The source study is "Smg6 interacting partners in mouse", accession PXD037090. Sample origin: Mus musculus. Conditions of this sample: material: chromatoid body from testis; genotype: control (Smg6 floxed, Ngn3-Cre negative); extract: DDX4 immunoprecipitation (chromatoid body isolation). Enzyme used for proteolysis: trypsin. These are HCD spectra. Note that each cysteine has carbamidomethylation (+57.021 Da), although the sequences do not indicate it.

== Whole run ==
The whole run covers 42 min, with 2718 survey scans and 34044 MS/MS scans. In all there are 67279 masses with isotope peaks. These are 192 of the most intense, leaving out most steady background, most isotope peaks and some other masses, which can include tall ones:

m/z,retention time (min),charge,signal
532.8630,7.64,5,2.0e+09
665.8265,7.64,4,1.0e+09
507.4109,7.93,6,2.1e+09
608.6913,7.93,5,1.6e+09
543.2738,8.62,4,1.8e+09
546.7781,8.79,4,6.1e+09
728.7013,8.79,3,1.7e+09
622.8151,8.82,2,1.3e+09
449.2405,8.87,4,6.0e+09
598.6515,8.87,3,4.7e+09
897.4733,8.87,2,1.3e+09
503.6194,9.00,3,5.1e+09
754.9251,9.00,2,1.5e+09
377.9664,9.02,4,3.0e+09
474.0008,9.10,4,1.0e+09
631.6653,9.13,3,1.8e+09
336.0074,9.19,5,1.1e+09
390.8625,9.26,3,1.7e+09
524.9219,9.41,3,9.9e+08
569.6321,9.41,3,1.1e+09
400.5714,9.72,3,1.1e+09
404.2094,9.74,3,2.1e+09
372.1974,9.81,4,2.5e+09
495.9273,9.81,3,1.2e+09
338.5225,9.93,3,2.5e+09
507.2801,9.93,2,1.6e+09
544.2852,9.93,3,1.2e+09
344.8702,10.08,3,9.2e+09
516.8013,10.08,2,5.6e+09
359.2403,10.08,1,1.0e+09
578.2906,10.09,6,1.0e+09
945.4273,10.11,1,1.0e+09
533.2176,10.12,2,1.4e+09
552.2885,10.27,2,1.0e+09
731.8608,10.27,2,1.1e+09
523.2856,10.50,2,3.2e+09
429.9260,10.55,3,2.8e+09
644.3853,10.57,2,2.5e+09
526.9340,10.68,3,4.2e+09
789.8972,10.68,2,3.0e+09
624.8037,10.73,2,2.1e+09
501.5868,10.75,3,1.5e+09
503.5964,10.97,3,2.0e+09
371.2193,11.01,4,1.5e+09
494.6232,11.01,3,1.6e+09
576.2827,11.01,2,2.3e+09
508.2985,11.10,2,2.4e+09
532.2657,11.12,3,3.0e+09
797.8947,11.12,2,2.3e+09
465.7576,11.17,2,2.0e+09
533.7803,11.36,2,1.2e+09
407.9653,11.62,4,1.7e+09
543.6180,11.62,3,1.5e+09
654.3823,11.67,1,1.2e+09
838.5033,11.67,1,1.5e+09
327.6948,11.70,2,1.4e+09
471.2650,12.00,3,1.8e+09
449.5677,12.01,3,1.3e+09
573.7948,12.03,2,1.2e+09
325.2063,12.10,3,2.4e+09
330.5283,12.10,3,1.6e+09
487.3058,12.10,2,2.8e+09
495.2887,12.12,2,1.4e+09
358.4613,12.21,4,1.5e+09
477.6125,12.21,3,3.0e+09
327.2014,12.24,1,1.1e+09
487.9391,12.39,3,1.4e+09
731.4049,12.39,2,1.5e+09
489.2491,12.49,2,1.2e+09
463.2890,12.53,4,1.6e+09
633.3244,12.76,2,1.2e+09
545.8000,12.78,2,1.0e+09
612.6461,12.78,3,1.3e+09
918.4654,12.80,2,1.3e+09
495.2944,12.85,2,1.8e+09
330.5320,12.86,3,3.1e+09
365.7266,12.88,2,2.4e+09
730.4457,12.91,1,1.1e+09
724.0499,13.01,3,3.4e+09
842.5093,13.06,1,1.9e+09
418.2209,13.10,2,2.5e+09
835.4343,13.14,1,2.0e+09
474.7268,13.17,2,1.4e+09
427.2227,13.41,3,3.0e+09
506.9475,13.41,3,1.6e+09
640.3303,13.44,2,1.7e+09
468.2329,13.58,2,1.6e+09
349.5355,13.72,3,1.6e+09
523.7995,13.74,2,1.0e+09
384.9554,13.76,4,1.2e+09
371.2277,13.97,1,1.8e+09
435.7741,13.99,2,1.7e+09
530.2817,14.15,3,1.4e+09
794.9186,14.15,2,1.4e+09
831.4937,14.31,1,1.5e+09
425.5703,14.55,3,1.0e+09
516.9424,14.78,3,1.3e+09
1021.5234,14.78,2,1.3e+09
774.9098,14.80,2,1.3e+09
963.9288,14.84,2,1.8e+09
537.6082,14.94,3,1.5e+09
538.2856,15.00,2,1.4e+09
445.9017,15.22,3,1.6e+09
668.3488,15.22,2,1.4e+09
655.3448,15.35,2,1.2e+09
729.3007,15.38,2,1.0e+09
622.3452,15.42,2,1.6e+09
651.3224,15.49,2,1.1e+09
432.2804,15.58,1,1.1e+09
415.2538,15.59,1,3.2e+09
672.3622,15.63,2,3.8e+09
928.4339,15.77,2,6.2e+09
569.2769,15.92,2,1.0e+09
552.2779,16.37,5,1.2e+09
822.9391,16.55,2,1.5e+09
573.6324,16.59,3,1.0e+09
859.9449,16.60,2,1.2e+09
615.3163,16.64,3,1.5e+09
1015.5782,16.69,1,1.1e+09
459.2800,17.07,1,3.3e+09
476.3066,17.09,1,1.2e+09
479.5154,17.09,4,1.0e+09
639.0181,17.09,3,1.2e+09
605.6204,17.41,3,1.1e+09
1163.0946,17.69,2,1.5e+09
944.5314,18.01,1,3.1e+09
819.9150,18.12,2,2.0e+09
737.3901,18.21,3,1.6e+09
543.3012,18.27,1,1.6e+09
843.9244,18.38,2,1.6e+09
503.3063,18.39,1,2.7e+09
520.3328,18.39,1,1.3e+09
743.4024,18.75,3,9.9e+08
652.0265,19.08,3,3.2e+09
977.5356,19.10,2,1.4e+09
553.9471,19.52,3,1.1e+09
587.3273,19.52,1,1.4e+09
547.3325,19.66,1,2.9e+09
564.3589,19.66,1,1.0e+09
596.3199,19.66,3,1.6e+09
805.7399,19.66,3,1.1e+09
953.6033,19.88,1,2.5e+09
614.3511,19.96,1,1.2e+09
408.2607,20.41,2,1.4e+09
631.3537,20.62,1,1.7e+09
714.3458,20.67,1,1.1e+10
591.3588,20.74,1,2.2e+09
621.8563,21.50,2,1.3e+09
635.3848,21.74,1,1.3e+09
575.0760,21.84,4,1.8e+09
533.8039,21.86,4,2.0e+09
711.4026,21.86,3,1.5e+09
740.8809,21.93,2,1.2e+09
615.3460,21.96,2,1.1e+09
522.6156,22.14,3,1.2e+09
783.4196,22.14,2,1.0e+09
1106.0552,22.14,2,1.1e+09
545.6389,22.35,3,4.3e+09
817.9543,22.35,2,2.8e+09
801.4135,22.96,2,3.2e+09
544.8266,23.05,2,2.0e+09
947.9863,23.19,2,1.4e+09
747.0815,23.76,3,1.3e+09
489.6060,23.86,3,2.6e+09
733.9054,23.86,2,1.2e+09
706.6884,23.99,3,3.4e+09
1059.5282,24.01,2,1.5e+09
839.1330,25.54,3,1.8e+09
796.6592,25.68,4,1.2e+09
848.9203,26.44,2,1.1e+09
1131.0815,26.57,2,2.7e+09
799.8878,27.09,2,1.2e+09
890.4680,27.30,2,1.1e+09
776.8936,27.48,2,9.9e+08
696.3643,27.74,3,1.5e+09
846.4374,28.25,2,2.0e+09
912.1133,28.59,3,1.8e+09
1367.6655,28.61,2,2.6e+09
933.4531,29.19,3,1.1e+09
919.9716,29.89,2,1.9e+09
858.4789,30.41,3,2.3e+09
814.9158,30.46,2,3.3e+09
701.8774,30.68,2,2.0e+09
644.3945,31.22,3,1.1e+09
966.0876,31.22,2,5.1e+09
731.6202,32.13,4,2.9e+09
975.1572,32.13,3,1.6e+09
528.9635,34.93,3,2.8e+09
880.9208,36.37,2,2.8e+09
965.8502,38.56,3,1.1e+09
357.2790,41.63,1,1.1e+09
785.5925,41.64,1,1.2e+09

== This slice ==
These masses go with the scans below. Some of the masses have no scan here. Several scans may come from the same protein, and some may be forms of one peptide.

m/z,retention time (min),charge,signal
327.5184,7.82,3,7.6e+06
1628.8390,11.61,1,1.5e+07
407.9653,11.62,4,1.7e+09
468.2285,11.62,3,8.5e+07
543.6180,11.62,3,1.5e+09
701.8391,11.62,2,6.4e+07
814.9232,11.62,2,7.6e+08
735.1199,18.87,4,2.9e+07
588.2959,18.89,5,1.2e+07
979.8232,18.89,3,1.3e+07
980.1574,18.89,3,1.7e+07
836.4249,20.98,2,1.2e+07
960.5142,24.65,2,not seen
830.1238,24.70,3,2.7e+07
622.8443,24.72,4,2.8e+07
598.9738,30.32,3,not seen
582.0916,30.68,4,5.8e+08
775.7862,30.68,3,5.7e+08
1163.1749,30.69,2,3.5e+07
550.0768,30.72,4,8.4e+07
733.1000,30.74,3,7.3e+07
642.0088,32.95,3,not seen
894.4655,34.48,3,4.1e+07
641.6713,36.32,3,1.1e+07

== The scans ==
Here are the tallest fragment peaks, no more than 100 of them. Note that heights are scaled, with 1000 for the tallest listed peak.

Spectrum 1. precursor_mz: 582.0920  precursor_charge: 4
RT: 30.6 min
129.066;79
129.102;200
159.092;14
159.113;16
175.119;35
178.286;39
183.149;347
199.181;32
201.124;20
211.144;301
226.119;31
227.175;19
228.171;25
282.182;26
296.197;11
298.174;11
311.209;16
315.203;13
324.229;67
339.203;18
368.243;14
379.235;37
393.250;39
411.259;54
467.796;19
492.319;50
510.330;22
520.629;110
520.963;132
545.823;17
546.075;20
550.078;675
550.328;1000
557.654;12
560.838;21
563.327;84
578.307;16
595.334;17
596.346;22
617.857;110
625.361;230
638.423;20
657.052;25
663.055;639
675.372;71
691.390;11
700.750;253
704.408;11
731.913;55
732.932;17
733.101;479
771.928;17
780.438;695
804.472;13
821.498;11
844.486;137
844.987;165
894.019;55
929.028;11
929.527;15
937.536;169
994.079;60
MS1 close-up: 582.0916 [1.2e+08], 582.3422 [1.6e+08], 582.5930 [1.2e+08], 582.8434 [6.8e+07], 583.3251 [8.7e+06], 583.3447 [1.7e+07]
Annotation:
  175.12 y1 +R
  595.33 y4 +YTR
  821.50 y6 +LI
  467.80 y7 2+ +L
  560.84 y8 2+ +W
  617.86 y9 2+ +N
  675.37 y10 2+ +D
  731.91 y11 2+ +L
  780.44 y12 2+ +P
  520.63 y12 3+
  844.49 y13 2+ +K
  563.33 y13 3+
  894.02 y14 2+ +V
  596.35 y14 3+
  937.54 y15 2+ +S
  625.36 y15 3+
  994.08 y16 2+ +I
  663.06 y16 3+
  700.75 y17 3+ +L
  733.10 y18 3+ +P
  550.08 y18 4+
  129.07 b2 +GA
  226.12 b3 +P
  339.20 b4 +L
  578.31 y4-NH3
  691.39 y5-NH3
  804.47 y6-NH3
  771.93 y12-NH3 2+
  929.03 y15-NH3 2+
  311.21 a4
  183.15 int(PL-CO)
  199.18 int(LI-CO)
  201.12 int(IS)
  211.14 int(PL)
  227.18 int(LI)
  228.17 int(VK)
  282.18 int(APL)
  315.20 int(SVK)
  324.23 int(PLI)
  411.26 int(PLIS)
  510.33 int(PLISV)
  638.42 int(PLISVK)
  159.09 imm(W)
  520.96 y12 3+ iso1
  550.33 y18 4+ iso1
  844.99 y13 2+ iso1
  929.53 y15-NH3 2+ iso1
Peptide matches:
#1 GAPLISVKPLDNWLLIYTRR 99%

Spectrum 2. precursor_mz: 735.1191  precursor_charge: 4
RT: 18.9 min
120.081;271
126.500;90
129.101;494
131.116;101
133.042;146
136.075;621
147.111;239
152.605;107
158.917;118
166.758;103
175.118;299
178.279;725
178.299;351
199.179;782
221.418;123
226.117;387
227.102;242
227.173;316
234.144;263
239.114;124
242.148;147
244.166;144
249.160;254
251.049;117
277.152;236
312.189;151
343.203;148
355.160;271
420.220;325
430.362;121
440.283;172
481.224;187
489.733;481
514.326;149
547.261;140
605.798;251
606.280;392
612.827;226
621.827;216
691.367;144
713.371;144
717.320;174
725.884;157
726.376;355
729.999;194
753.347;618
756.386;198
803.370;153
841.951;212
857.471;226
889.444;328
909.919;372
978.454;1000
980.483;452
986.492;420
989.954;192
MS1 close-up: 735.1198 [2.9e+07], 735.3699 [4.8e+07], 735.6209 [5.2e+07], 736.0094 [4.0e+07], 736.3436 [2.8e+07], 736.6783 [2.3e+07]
Annotation:
  147.11 y1 +K
  234.14 y2 +S
  420.22 y3 +W
  606.28 y5 +AD
  753.35 y6 +F
  978.45 y8 +PQ
  489.73 y8 2+
  227.17 b2 +IL
  841.95 b15 2+
  980.48 b17 2+ +YN
  129.10 y1-H2O
  481.22 y8-NH3 2+
  199.18 a2
  226.12 int(PQ)
  242.15 int(LQ)
  120.08 imm(F)
  136.08 imm(Y)
Peptide matches:
#1 ILQSEKIHQGGKTFDYNPQFADWSK 90%

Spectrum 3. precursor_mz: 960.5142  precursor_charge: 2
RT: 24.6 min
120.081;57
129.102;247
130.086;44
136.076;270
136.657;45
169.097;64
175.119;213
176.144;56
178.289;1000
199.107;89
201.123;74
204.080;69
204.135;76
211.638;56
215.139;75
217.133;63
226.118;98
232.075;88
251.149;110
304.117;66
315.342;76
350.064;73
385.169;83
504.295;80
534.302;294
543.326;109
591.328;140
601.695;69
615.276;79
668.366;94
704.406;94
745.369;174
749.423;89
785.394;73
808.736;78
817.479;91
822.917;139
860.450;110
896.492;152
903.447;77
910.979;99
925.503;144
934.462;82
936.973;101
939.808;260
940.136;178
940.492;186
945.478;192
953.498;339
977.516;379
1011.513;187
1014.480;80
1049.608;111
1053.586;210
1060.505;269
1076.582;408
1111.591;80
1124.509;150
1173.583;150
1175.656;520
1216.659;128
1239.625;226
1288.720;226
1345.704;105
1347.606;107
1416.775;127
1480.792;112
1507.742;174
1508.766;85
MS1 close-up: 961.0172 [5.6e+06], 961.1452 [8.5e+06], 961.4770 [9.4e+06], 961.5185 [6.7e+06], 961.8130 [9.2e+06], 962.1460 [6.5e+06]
Annotation:
  504.30 y4
  591.33 y5 +S
  704.41 y6 +L
  817.48 y7 +L
  977.52 y8 +C
  1076.58 y9 +V
  1175.66 y10 +V
  1288.72 y11 +I
  1416.78 y12 +Q
  860.45 y15 2+ +SDT
  910.98 y16 2+ +T
  201.12 b2 +VT
  745.37 b7
  129.10 y1-H2O
  130.09 y1-NH3
  385.17 b4-H2O
  925.50 b9-H2O
Peptide matches:
#1 VTSDTQIVVCLLSSNRK 99%

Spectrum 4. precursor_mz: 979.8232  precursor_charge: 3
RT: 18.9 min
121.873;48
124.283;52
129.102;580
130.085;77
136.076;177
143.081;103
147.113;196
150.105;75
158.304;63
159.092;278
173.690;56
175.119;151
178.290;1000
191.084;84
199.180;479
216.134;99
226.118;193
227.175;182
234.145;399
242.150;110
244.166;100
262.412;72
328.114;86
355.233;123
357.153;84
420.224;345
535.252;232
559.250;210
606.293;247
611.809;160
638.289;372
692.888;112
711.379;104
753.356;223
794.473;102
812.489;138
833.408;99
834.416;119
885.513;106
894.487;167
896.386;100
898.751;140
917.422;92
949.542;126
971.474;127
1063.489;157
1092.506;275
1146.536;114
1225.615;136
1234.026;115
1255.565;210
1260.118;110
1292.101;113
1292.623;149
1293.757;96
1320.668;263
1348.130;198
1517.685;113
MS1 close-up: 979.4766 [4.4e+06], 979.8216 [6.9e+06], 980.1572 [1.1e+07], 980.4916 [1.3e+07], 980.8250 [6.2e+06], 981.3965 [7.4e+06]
Same neutral mass as scan 2, at another charge and at about the same time. Recurring here: scan 2's b2, y1, y2, y3, y5 and y6.
Annotation:
  147.11 y1 +K
  234.15 y2 +S
  420.22 y3 +W
  535.25 y4 +D
  606.29 y5 +A
  753.36 y6 +F
  1092.51 y9 +NPQ
  1255.57 y10 +Y
  1517.69 y12 +FD
  1063.49 y18 2+
  1292.10 y22 2+
  227.18 b2 +IL
  355.23 b3 +Q
  812.49 b7
  949.54 b8 +H
  129.10 y1-H2O
  130.09 y1-NH3
  216.13 y2-H2O
  794.47 b7-H2O
  199.18 a2
  226.12 int(PQ)
  242.15 int(LQ)
  559.25 int(PQFAD)
  136.08 imm(Y)
  159.09 imm(W)
Peptide matches:
#1 ILQSEKIHQGGKTFDYNPQFADWSK 99%

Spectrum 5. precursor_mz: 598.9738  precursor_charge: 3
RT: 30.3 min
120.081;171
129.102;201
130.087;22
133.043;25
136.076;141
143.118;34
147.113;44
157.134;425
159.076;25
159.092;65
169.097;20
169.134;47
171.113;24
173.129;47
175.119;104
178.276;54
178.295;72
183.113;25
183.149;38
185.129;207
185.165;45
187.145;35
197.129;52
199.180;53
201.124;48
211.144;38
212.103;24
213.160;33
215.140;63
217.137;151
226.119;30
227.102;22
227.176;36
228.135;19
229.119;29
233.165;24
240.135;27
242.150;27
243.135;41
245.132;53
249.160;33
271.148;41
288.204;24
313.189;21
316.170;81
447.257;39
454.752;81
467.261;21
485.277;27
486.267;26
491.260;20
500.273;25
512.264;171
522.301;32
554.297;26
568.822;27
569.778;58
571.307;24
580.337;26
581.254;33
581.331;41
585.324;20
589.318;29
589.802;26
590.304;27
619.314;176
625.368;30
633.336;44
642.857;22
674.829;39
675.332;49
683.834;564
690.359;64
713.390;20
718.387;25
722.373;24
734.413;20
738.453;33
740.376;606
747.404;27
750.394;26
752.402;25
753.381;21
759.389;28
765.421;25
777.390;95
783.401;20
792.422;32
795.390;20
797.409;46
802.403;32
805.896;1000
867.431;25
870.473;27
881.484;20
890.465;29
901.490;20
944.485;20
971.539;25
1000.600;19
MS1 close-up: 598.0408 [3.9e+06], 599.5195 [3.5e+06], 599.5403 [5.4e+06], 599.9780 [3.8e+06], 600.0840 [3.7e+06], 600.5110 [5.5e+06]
Annotation:
  175.12 y1 +R
  288.20 y2 +L
  522.30 y4 +AY
  454.75 y7 2+ +RTE
  512.26 y8 2+ +D
  569.78 y9 2+ +D
  619.31 y10 2+ +V
  683.83 y11 2+ +E
  740.38 y12 2+ +I
  805.90 y13 2+ +M
  185.13 b2 +AI
  316.17 b3 +M
  633.34 y5-H2O
  674.83 y11-H2O 2+
  157.13 a2
  201.12 int(EV-CO)
  215.14 int(IE-CO)
  217.14 int(IM-CO)
  229.12 int(EV)
  243.14 int(IE)
  245.13 int(IM)
  136.08 imm(Y)
  675.33 y11-H2O 2+ iso1
Peptide matches:
#1 AIMIEVDDRTEAYLR 99%

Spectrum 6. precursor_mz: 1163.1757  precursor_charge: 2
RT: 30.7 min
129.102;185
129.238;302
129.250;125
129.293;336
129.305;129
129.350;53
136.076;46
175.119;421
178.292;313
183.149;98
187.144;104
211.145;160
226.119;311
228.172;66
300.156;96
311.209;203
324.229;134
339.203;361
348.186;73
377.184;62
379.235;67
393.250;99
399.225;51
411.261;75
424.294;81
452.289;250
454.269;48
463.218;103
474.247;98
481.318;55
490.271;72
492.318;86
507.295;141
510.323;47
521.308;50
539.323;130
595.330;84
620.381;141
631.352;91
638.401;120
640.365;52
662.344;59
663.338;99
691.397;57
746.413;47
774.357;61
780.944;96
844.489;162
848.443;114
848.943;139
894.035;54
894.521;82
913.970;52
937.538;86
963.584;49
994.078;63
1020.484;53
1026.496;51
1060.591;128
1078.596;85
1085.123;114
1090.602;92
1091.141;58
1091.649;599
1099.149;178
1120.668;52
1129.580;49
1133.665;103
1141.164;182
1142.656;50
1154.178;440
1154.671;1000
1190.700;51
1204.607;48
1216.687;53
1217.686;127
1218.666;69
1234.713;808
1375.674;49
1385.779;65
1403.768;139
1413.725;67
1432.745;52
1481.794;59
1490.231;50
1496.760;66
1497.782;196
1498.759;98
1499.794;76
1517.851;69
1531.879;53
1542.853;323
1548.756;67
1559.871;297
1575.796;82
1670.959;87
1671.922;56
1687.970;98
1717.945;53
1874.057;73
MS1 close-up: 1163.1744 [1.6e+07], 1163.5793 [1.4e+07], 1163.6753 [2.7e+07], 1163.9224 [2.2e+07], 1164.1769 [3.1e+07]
The same neutral mass as scan 1, at another charge and at about the same time. Recurring here: that scan's b3, b4, y1, y4, y13 2+, y15 2+ and y16 2+.
Annotation:
  175.12 y1 +R
  595.33 y4 +YTR
  1120.67 y8
  1234.71 y9 +N
  1559.87 y12 +PLD
  1687.97 y13 +K
  844.49 y13 2+
  1874.06 y15 +SV
  937.54 y15 2+
  994.08 y16 2+ +I
  1099.15 y18 2+ +PL
  226.12 b3 +GAP
  339.20 b4 +L
  452.29 b5 +I
  539.32 b6 +S
  1091.65 b11
  691.40 y5-NH3
  1216.69 y9-H2O
  1217.69 y9-NH3
  1542.85 y12-NH3
  1670.96 y13-NH3
  521.31 b6-H2O
  620.38 b7-H2O
  311.21 a4
  424.29 a5
  1154.18 p-H2O 2+
  1154.67 p-NH3 2+
  183.15 int(PL-CO)
  211.15 int(PL)
  228.17 int(VK)
  324.23 int(PLI)
  411.26 int(PLIS)
  454.27 int(KPLD)
  136.08 imm(Y)
Peptide matches:
#1 GAPLISVKPLDNWLLIYTRR 99%

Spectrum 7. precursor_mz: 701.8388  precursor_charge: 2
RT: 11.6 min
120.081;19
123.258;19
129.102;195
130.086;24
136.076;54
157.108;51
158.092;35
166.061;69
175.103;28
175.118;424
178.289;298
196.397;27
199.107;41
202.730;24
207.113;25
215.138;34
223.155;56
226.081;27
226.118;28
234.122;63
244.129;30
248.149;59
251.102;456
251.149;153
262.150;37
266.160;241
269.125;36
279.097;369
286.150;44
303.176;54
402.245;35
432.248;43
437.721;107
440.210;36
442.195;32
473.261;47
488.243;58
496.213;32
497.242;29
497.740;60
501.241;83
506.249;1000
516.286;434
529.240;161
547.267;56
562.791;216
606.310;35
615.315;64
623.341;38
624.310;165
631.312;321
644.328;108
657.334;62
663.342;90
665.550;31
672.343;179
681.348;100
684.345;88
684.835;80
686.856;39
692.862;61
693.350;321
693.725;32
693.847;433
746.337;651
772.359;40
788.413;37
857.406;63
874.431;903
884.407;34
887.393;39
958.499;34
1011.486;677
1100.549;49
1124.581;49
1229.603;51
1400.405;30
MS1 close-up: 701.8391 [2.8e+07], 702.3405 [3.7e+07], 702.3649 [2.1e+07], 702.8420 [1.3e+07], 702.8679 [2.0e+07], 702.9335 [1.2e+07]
Annotation:
  175.12 y1 +R
  303.18 y2 +Q
  402.25 y3 +V
  516.29 y4 +N
  631.31 y5 +D
  746.34 y6 +D
  874.43 y7 +K
  437.72 y7 2+
  1011.49 y8 +H
  506.25 y8 2+
  1124.58 y9 +I
  562.79 y9 2+
  644.33 y10 2+ +Y
  279.10 b2 +DY
  529.24 b4 +IH
  657.33 b5 +K
  772.36 b6 +D
  887.39 b7 +D
  157.11 y1-H2O
  158.09 y1-NH3
  286.15 y2-NH3
  857.41 y7-NH3
  497.24 y8-H2O 2+
  497.74 y8-NH3 2+
  251.10 a2
  501.24 a4
  223.16 int(IH-CO)
  244.13 int(KD)
  251.15 int(IH)
  266.16 int(HK)
  496.21 int(HKDD)
  136.08 imm(Y)
Peptide matches:
#1 DYIHKDDNVQR 99%

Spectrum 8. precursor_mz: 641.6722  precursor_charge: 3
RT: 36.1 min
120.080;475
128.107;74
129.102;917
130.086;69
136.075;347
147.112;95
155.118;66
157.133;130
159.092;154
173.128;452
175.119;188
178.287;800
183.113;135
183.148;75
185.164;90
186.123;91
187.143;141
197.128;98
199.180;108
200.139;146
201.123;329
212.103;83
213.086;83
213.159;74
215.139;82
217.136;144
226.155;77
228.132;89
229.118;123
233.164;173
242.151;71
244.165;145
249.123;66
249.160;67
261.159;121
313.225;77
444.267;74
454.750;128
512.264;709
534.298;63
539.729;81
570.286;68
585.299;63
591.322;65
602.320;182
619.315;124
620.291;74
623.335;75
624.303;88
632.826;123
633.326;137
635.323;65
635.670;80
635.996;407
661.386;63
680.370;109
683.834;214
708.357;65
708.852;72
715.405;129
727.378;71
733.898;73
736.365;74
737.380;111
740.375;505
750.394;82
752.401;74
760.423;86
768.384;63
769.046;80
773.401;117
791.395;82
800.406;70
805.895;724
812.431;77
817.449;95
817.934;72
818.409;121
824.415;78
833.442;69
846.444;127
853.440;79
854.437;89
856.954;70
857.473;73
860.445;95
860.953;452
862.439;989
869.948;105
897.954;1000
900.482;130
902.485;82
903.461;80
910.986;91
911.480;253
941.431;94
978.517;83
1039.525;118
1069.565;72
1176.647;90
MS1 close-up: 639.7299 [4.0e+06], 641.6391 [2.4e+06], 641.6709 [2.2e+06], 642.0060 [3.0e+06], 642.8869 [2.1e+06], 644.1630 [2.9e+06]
Compared with scan 5, this peptide measures about 128.10 Da heavier. The peaks in common include that scan's y1, y7 2+, y8 2+, y10 2+, y11 2+, y12 2+ and y13 2+. Moved by the same mass: scan 5's b2 to 313.23 (b3 here), b3 to 444.27 (b4 here).
Annotation:
  175.12 y1 +R
  752.40 y6
  454.75 y7 2+ +R
  512.26 y8 2+ +D
  619.32 y10 2+ +VD
  683.83 y11 2+ +E
  740.38 y12 2+ +I
  805.90 y13 2+ +M
  862.44 y14 2+ +I
  897.95 y15 2+ +A
  200.14 b2 +KA
  313.23 b3 +I
  444.27 b4 +M
  900.48 b8
  818.41 b14 2+
  853.44 y14-H2O 2+
  183.11 b2-NH3
  635.67 p-H2O 3+
  636.00 p-NH3 3+
  136.08 imm(Y)
Peptide matches:
#1 KAIMIEVDDRTEAYLR 99%

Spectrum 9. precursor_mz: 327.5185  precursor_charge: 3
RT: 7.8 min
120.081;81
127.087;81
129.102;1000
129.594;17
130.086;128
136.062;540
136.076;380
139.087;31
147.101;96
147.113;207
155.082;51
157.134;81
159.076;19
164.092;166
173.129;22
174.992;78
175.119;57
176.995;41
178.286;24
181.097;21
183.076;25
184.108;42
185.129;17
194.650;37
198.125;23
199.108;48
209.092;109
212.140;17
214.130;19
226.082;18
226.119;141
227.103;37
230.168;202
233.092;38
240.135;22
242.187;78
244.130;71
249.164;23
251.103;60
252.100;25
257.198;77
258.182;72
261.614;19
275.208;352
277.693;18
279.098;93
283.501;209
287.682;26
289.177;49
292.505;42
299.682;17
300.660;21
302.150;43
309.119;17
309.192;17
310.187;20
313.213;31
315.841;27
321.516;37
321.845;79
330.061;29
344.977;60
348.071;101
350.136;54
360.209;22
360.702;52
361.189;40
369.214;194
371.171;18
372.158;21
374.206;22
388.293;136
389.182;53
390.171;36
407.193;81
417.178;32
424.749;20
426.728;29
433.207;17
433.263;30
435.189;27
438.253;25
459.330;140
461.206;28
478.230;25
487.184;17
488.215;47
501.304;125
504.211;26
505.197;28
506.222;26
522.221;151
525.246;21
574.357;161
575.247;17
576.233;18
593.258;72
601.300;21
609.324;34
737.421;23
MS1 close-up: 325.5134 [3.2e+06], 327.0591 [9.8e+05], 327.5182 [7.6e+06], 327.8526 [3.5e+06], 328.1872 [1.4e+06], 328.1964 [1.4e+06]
Annotation:
  147.11 y1 +K
  275.21 y2 +K
  388.29 y3 +I
  194.65 y3 2+
  459.33 y4 +A
  230.17 y4 2+
  574.36 y5 +D
  287.68 y5 2+
  737.42 y6 +Y
  369.21 y6 2+
  433.26 y7 2+ +K
  289.18 y7 3+
  244.13 b2 +DK
  407.19 b3 +Y
  522.22 b4 +D
  261.61 b4 2+
  593.26 b5 +A
  129.10 y1-H2O
  130.09 y1-NH3
  257.20 y2-H2O
  258.18 y2-NH3
  129.59 y2-NH3 2+
  360.21 y6-H2O 2+
  360.70 y6-NH3 2+
  424.75 y7-NH3 2+
  226.12 b2-H2O
  227.10 b2-NH3
  389.18 b3-H2O
  390.17 b3-NH3
  504.21 b4-H2O
  505.20 b4-NH3
  575.25 b5-H2O
  576.23 b5-NH3
  321.52 p-H2O 3+
  321.85 p-NH3 3+
  157.13 int(AI-CO)
  185.13 int(AI)
  242.19 int(IK)
  251.10 int(YD-CO)
  279.10 int(YD)
  350.14 int(YDA)
  478.23 int(KYDA)
  136.08 imm(Y)
Peptide matches:
#1 DKYDAIKK 99%

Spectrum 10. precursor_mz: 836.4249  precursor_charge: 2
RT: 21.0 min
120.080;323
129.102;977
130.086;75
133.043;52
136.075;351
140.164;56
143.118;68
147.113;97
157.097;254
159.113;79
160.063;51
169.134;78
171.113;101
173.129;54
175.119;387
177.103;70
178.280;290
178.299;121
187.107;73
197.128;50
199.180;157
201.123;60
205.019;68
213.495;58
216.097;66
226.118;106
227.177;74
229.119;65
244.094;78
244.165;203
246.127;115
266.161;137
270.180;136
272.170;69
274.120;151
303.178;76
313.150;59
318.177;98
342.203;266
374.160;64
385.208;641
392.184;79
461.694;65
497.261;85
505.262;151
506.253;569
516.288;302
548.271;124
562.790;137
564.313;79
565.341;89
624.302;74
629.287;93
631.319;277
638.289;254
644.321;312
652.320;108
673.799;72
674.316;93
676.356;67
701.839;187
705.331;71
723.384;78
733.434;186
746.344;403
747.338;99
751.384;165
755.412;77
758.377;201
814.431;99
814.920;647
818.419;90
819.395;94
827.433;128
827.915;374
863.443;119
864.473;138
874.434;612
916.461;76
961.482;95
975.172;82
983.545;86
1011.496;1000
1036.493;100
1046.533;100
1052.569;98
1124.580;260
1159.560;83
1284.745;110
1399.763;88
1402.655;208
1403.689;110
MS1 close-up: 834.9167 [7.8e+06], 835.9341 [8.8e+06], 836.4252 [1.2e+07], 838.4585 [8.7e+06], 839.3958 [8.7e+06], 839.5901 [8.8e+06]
Relative to scan 7, the neutral mass is about 269.17 Da heavier. Recurring here: scan 7's y5, y6, y7, y8, y8 2+, y9, y9 2+ and y10 2+. Shifted by that mass: that scan's b2 to 548.27 (b4 here).
Annotation:
  175.12 y1 +R
  303.18 y2 +Q
  516.29 y4 +NV
  631.32 y5 +D
  746.34 y6 +D
  874.43 y7 +K
  1011.50 y8 +H
  506.25 y8 2+
  1124.58 y9 +I
  562.79 y9 2+
  644.32 y10 2+ +Y
  1402.66 y11 +D
  701.84 y11 2+
  758.38 y12 2+ +I
  157.10 b1 +(+43.01)-L
  270.18 b2 +I
  385.21 b3 +D
  548.27 b4 +Y
  129.10 a1
  827.43 p-H2O 2+
  827.92 p-NH3 2+
  201.12 int(ID-CO)
  229.12 int(ID)
  266.16 int(HK)
  392.18 int(IDY)
  505.26 int(IDYI)
  136.08 imm(Y)
Peptide matches:
#1 (+43.01)-LIDYIHKDDNVQR 90%

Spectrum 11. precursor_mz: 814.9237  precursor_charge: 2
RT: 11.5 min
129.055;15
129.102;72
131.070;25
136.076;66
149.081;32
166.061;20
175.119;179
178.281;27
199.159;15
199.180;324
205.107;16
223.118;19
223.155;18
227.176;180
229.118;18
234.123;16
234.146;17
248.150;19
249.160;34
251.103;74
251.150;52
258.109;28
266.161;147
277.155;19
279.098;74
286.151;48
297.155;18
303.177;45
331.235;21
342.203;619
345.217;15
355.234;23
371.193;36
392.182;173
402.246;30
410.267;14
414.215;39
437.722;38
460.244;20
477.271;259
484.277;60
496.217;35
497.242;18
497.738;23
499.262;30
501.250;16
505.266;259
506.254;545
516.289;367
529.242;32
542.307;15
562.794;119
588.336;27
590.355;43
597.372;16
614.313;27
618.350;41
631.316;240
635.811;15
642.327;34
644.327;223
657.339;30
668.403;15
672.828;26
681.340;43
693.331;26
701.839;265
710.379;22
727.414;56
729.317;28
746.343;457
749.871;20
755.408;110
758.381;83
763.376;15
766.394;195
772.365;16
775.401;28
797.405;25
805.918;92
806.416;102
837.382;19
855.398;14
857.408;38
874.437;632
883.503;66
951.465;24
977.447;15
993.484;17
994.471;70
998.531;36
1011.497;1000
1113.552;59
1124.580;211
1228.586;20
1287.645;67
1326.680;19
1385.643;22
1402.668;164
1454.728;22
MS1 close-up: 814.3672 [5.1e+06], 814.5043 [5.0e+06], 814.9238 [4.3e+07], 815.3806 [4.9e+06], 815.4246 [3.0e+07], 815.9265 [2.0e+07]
Relative to scan 10, this peptide measures about 43.00 Da lighter. Shared peaks include scan 10's y8, y8 2+, y9, y9 2+, y10 2+, y11, y11 2+ and y12 2+. Moved by the same mass: that scan's b2 to 227.18, b3 to 342.20, b4 to 505.27.
Annotation:
  175.12 y1 +R
  303.18 y2 +Q
  402.25 y3 +V
  516.29 y4 +N
  631.32 y5 +D
  746.34 y6 +D
  874.44 y7 +K
  437.72 y7 2+
  1011.50 y8 +H
  506.25 y8 2+
  1124.58 y9 +I
  562.79 y9 2+
  1287.65 y10 +Y
  644.33 y10 2+
  1402.67 y11 +D
  701.84 y11 2+
  758.38 y12 2+ +I
  227.18 b2 +LI
  342.20 b3 +D
  505.27 b4 +Y
  618.35 b5 +I
  755.41 b6 +H
  883.50 b7 +K
  998.53 b8 +D
  1113.55 b9 +D
  1326.68 b11 +NV
  1454.73 b12 +Q
  286.15 y2-NH3
  499.26 y4-NH3
  729.32 y6-NH3
  857.41 y7-NH3
  993.48 y8-H2O
  994.47 y8-NH3
  497.24 y8-H2O 2+
  497.74 y8-NH3 2+
  635.81 y10-NH3 2+
  1385.64 y11-NH3
  693.33 y11-NH3 2+
  749.87 y12-NH3 2+
  199.18 a2
  477.27 a4
  590.36 a5
  727.41 a6
  805.92 p-H2O 2+
  806.42 p-NH3 2+
  223.16 int(IH-CO)
  229.12 int(ID)
  249.16 int(YI-CO)
  251.10 int(DY-CO)
  251.15 int(IH)
  266.16 int(HK)
  277.16 int(YI)
  279.10 int(DY)
  392.18 int(IDY)
  414.22 int(YIH)
  496.22 int(HKDD)
  529.24 int(DYIH)
  542.31 int(YIHK)
  136.08 imm(Y)
Peptide matches:
#1 LIDYIHKDDNVQR 99%

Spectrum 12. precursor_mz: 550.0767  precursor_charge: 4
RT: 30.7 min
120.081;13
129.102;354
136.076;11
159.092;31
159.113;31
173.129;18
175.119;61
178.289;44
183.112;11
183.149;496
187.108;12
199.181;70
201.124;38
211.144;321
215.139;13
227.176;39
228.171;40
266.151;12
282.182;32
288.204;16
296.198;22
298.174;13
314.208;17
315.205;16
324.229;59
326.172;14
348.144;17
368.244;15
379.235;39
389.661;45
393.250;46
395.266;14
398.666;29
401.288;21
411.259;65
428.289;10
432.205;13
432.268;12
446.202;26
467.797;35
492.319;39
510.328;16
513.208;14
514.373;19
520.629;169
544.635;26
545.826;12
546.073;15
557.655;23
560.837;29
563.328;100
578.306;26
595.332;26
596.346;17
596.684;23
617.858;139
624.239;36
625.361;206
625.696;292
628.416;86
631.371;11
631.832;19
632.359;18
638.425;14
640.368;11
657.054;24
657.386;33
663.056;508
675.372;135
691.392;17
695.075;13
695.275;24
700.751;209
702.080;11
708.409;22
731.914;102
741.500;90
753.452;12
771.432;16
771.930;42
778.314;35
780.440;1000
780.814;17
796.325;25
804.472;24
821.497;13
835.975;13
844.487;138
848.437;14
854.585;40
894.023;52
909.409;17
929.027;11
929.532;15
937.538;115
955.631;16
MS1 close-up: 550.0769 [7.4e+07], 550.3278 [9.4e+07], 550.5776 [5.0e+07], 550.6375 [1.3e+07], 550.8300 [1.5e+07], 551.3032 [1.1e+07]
Relative to scan 6, the neutral mass is about 128.06 Da lighter. The two peak together, so the shorter may have broken off the longer in the ion source. Recurring here: scan 6's y1, y4, y13 2+ and y15 2+. Shifted by that mass: that scan's b4 to 211.14 (b2 here), b5 to 324.23 (b3 here), b6 to 411.26 (b4 here).
Annotation:
  175.12 y1 +R
  432.27 y3 +TR
  595.33 y4 +Y
  821.50 y6 +LI
  467.80 y7 2+ +L
  560.84 y8 2+ +W
  617.86 y9 2+ +N
  675.37 y10 2+ +D
  731.91 y11 2+ +L
  780.44 y12 2+ +P
  520.63 y12 3+
  844.49 y13 2+ +K
  563.33 y13 3+
  894.02 y14 2+ +V
  596.35 y14 3+
  937.54 y15 2+ +S
  625.36 y15 3+
  663.06 y16 3+ +I
  700.75 y17 3+ +L
  211.14 b2 +PL
  324.23 b3 +I
  411.26 b4 +S
  510.33 b5 +V
  638.43 b6 +K
  368.24 b7 2+ +P
  632.36 b11 2+
  578.31 y4-NH3
  691.39 y5-NH3
  804.47 y6-NH3
  771.43 y12-H2O 2+
  771.93 y12-NH3 2+
  835.98 y13-NH3 2+
  929.03 y15-NH3 2+
  393.25 b4-H2O
  492.32 b5-H2O
  183.15 a2
  545.83 p-NH3 4+
  159.11 int(SV-CO)
  173.13 int(IS-CO)
  183.11 int(IS-H2O)
  187.11 int(SV)
  199.18 int(LI-CO)
  201.12 int(IS)
  227.18 int(LI)
  228.17 int(VK)
  296.20 int(LIS-H2O)
  314.21 int(LIS)
  315.21 int(SVK)
  326.17 int(PLD)
  428.29 int(ISVK)
  136.08 imm(Y)
  159.09 imm(W)
  546.07 p-NH3 4+ iso1
  596.68 y14 3+ iso1
  625.70 y15 3+ iso1
  929.53 y15-NH3 2+ iso1
Peptide matches:
#1 PLISVKPLDNWLLIYTRR 99%

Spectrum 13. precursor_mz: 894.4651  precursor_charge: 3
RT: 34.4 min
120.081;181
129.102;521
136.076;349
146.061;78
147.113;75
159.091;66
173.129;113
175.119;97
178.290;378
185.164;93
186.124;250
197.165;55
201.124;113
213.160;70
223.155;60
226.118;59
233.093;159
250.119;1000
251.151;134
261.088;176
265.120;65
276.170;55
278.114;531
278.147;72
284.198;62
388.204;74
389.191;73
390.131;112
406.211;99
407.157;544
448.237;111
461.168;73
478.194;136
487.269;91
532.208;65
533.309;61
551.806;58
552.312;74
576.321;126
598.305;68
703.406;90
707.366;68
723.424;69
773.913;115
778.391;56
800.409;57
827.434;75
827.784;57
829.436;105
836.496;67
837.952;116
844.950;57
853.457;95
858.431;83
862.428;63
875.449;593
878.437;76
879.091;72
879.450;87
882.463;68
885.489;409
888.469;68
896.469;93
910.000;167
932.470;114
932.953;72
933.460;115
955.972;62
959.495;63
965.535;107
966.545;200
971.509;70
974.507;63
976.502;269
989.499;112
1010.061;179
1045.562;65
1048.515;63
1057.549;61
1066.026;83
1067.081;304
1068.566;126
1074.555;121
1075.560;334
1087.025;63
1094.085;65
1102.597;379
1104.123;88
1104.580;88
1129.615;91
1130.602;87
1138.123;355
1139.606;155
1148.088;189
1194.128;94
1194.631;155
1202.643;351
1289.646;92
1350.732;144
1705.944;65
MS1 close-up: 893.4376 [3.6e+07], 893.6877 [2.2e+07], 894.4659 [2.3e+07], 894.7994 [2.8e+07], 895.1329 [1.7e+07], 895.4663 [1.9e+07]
Annotation:
  147.11 y1 +K
  406.21 y3 +QM
  576.32 y5 +GI
  707.37 y6 +M
  778.39 y7 +A
  875.45 y8 +P
  976.50 y9 +T
  1075.56 y10 +V
  1350.73 y12 +FK
  1705.94 y15 +QNL
  910.00 y16 2+ +I
  966.55 y17 2+ +L
  1010.06 y18 2+ +S
  1067.08 y19 2+ +N
  1102.60 y20 2+ +A
  1138.12 y21 2+ +A
  278.11 b2 +NY
  407.16 b3 +E
  478.19 b4 +A
  853.46 b15 2+
  1202.64 b22 2+
  129.10 y1-H2O
  388.20 y3-H2O
  389.19 y3-NH3
  858.43 y8-NH3
  1057.55 y10-H2O
  1094.09 y20-NH3 2+
  1129.62 y21-NH3 2+
  261.09 b2-NH3
  390.13 b3-NH3
  461.17 b4-NH3
  532.21 b5-NH3
  844.95 b15-NH3 2+
  1194.13 b22-NH3 2+
  250.12 a2
  888.47 p-H2O 3+
  173.13 int(SL-CO)
  201.12 int(SL)
  276.17 int(FK)
  598.31 int(PAMGIQ)
  120.08 imm(F)
  136.08 imm(Y)
  1194.63 b22-NH3 2+ iso1
Peptide matches:
#1 NYEAANSLIQNLFKVTPAMGIQMK 99%

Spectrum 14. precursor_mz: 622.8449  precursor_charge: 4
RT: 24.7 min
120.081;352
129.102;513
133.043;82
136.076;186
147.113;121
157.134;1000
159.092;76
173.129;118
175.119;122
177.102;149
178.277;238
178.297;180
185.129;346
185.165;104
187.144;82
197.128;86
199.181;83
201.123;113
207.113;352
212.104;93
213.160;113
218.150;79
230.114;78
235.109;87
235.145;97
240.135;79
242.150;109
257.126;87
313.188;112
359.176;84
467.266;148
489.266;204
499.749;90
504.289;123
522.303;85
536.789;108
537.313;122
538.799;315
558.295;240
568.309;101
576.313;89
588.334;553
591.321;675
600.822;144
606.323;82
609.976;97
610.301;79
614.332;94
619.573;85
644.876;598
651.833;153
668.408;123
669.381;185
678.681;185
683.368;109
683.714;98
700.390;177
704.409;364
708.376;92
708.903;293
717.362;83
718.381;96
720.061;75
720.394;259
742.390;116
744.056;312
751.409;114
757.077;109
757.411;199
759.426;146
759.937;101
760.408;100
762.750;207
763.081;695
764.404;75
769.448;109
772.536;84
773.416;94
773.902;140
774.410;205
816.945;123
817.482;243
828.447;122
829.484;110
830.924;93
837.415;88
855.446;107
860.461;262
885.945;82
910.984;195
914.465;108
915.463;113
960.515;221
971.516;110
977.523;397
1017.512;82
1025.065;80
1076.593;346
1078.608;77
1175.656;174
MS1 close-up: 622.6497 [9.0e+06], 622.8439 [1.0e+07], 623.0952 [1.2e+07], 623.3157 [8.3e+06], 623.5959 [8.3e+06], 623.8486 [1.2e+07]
Against scan 3, the neutral mass is about 568.34 Da heavier. Recurring here: scan 3's y5, y6, y7, y8, y9, y10, y15 2+ and y16 2+. Shifted by that mass: scan 3's b2 to 769.45 (b7 here).
Annotation:
  147.11 y1 +K
  504.29 y4 +SNR
  591.32 y5 +S
  704.41 y6 +L
  817.48 y7 +L
  977.52 y8 +C
  489.27 y8 2+
  1076.59 y9 +V
  538.80 y9 2+
  1175.66 y10 +V
  588.33 y10 2+
  644.88 y11 2+ +I
  708.90 y12 2+ +Q
  759.43 y13 2+ +T
  816.95 y14 2+ +D
  860.46 y15 2+ +S
  910.98 y16 2+ +T
  960.52 y17 2+ +V
  683.37 y18 3+ +K
  185.13 b2 +AL
  313.19 b3 +Q
  668.41 b6 +QKV
  769.45 b7 +T
  971.52 b9 +SD
  536.79 b10 2+ +T
  600.82 b11 2+ +Q
  129.10 y1-H2O
  700.39 y12-NH3 2+
  157.13 a2
  173.13 int(VT-CO)
  185.17 int(IV-CO)
  201.12 int(VT)
  212.10 int(TQ-H2O)
  213.16 int(IV)
  230.11 int(TQ)
  242.15 int(LQ)
  257.13 int(QQ)
  359.18 int(VVC)
  133.04 imm(C(cam))
Peptide matches:
#1 ALQQKVTSDTQIVVCLLSSNRK 99%

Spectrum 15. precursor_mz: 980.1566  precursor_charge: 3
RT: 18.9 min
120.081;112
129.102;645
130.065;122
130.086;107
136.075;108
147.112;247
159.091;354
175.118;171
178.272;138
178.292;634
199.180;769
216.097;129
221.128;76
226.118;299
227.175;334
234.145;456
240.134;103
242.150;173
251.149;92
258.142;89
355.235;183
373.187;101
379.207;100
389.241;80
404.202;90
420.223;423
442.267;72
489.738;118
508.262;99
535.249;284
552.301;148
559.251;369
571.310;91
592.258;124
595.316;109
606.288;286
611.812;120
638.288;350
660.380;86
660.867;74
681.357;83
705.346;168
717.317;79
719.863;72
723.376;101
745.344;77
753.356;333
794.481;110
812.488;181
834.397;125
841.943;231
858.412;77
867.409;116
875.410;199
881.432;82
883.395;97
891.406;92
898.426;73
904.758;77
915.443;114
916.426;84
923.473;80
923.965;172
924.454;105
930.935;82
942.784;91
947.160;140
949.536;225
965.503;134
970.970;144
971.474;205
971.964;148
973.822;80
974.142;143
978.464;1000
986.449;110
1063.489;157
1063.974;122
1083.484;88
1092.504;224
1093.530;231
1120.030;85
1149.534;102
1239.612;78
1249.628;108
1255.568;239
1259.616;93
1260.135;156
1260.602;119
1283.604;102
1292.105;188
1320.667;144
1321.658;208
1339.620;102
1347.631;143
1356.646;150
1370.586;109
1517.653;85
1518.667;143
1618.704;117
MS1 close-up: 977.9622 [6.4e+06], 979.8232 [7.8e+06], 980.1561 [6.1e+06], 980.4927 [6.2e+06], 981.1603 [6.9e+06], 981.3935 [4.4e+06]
Annotation:
  147.11 y1 +K
  234.15 y2 +S
  420.22 y3 +W
  535.25 y4 +D
  606.29 y5 +A
  753.36 y6 +F
  978.46 y8 +PQ
  489.74 y8 2+
  1092.50 y9 +N
  1255.57 y10 +Y
  1370.59 y11 +D
  1517.65 y12 +F
  1618.70 y13 +T
  930.94 y16 2+ +GGK
  1063.49 y18 2+ +HQ
  1120.03 y19 2+ +I
  1292.11 y22 2+ +SEK
  227.18 b2 +IL
  355.24 b3 +Q
  442.27 b4 +S
  571.31 b5 +E
  812.49 b7 +KI
  949.54 b8 +H
  660.38 b12 2+
  841.94 b15 2+ +TFD
  923.47 b16 2+ +Y
  1259.62 b22 2+
  129.10 y1-H2O
  130.09 y1-NH3
  986.45 y17-NH3 2+
  1239.61 y21-H2O 2+
  1283.60 y22-NH3 2+
  1347.63 y23-NH3 2+
  794.48 b7-H2O
  199.18 a2
  973.82 p-H2O 3+
  974.14 p-NH3 3+
  216.10 int(QS)
  226.12 int(PQ)
  242.15 int(LQ)
  251.15 int(IH)
  373.19 int(PQF)
  379.21 int(IHQ)
  559.25 int(PQFAD)
  120.08 imm(F)
  136.08 imm(Y)
  159.09 imm(W)
  1518.67 y12 iso1
Peptide matches:
#1 ILQSEKIHQGGKTFDYNPQFADWSK as its M+1 isotope 99%

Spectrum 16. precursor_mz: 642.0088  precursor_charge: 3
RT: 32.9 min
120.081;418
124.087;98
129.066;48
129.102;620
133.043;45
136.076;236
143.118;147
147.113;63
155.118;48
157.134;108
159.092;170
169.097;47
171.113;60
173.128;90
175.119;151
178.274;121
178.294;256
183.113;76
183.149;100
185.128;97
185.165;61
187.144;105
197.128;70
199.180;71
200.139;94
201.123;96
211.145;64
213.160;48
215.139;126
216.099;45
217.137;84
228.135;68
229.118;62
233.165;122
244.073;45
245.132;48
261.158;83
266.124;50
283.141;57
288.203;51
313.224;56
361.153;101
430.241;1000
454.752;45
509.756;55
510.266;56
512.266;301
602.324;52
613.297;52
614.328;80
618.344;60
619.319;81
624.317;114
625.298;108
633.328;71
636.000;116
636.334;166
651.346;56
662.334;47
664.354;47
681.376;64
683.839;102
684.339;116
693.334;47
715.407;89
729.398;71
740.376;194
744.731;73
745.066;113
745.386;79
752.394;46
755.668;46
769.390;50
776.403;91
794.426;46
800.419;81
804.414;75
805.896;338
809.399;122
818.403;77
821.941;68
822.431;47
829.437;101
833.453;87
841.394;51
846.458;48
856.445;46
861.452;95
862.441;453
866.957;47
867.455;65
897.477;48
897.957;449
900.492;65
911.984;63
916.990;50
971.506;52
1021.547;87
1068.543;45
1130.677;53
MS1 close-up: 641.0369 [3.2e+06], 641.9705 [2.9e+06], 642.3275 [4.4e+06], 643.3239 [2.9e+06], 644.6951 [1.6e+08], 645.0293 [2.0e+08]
Annotation:
  175.12 y1 +R
  288.20 y2 +L
  651.35 y5 +EAY
  752.39 y6 +T
  454.75 y7 2+ +R
  512.27 y8 2+ +D
  619.32 y10 2+ +VD
  683.84 y11 2+ +E
  740.38 y12 2+ +I
  805.90 y13 2+ +M
  862.44 y14 2+ +I
  897.96 y15 2+ +A
  200.14 b2 +KA
  313.22 b3 +I
  900.49 b8
  818.40 b14 2+
  183.11 b2-NH3
  809.40 b14-H2O 2+
  636.00 p-NH3 3+
  136.08 imm(Y)
  636.33 p-NH3 3+ iso1
  684.34 y11 2+ iso1
Peptide matches:
#1 KAIMIEVDDRTEAYLR as its M+1 isotope 99%

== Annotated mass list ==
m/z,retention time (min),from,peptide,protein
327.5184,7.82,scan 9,DKYDAIKK,Piwil1
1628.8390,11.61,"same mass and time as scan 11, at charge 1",LIDYIHKDDNVQR,Piwil1
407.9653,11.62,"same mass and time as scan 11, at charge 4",LIDYIHKDDNVQR,Piwil1
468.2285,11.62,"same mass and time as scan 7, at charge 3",DYIHKDDNVQR,Piwil1
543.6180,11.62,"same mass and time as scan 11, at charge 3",LIDYIHKDDNVQR,Piwil1
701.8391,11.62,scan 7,DYIHKDDNVQR,Piwil1
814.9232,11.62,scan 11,LIDYIHKDDNVQR,Piwil1
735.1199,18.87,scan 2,ILQSEKIHQGGKTFDYNPQFADWSK,Piwil1
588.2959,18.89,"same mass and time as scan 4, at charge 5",ILQSEKIHQGGKTFDYNPQFADWSK,Piwil1
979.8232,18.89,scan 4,ILQSEKIHQGGKTFDYNPQFADWSK,Piwil1
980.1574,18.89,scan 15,ILQSEKIHQGGKTFDYNPQFADWSK as its M+1 isotope,Piwil1
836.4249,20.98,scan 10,(+43.01)-LIDYIHKDDNVQR,Piwil1
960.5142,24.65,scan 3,VTSDTQIVVCLLSSNRK,Piwil1
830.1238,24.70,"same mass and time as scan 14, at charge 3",ALQQKVTSDTQIVVCLLSSNRK,Piwil1
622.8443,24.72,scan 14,ALQQKVTSDTQIVVCLLSSNRK,Piwil1
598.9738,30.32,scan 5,AIMIEVDDRTEAYLR,Piwil1
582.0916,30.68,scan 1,GAPLISVKPLDNWLLIYTRR,Piwil1
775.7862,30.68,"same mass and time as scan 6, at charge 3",GAPLISVKPLDNWLLIYTRR,Piwil1
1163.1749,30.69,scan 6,GAPLISVKPLDNWLLIYTRR,Piwil1
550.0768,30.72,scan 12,PLISVKPLDNWLLIYTRR,Piwil1
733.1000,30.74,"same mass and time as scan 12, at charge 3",PLISVKPLDNWLLIYTRR,Piwil1
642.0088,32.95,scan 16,KAIMIEVDDRTEAYLR as its M+1 isotope,Piwil1
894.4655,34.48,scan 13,NYEAANSLIQNLFKVTPAMGIQMK,Piwil1
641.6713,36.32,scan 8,KAIMIEVDDRTEAYLR,Piwil1

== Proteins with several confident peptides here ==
- Scans 1, 2, 3, 4, 5, 6, 7, 8, 9, 10, 11, 12, 13, 14, 15 and 16: 11 peptides of Piwi-like protein 1 (Piwil1, Q9JMB7). These scans cover residues 425-437, 457-481 and 485-574 of its 862 residues.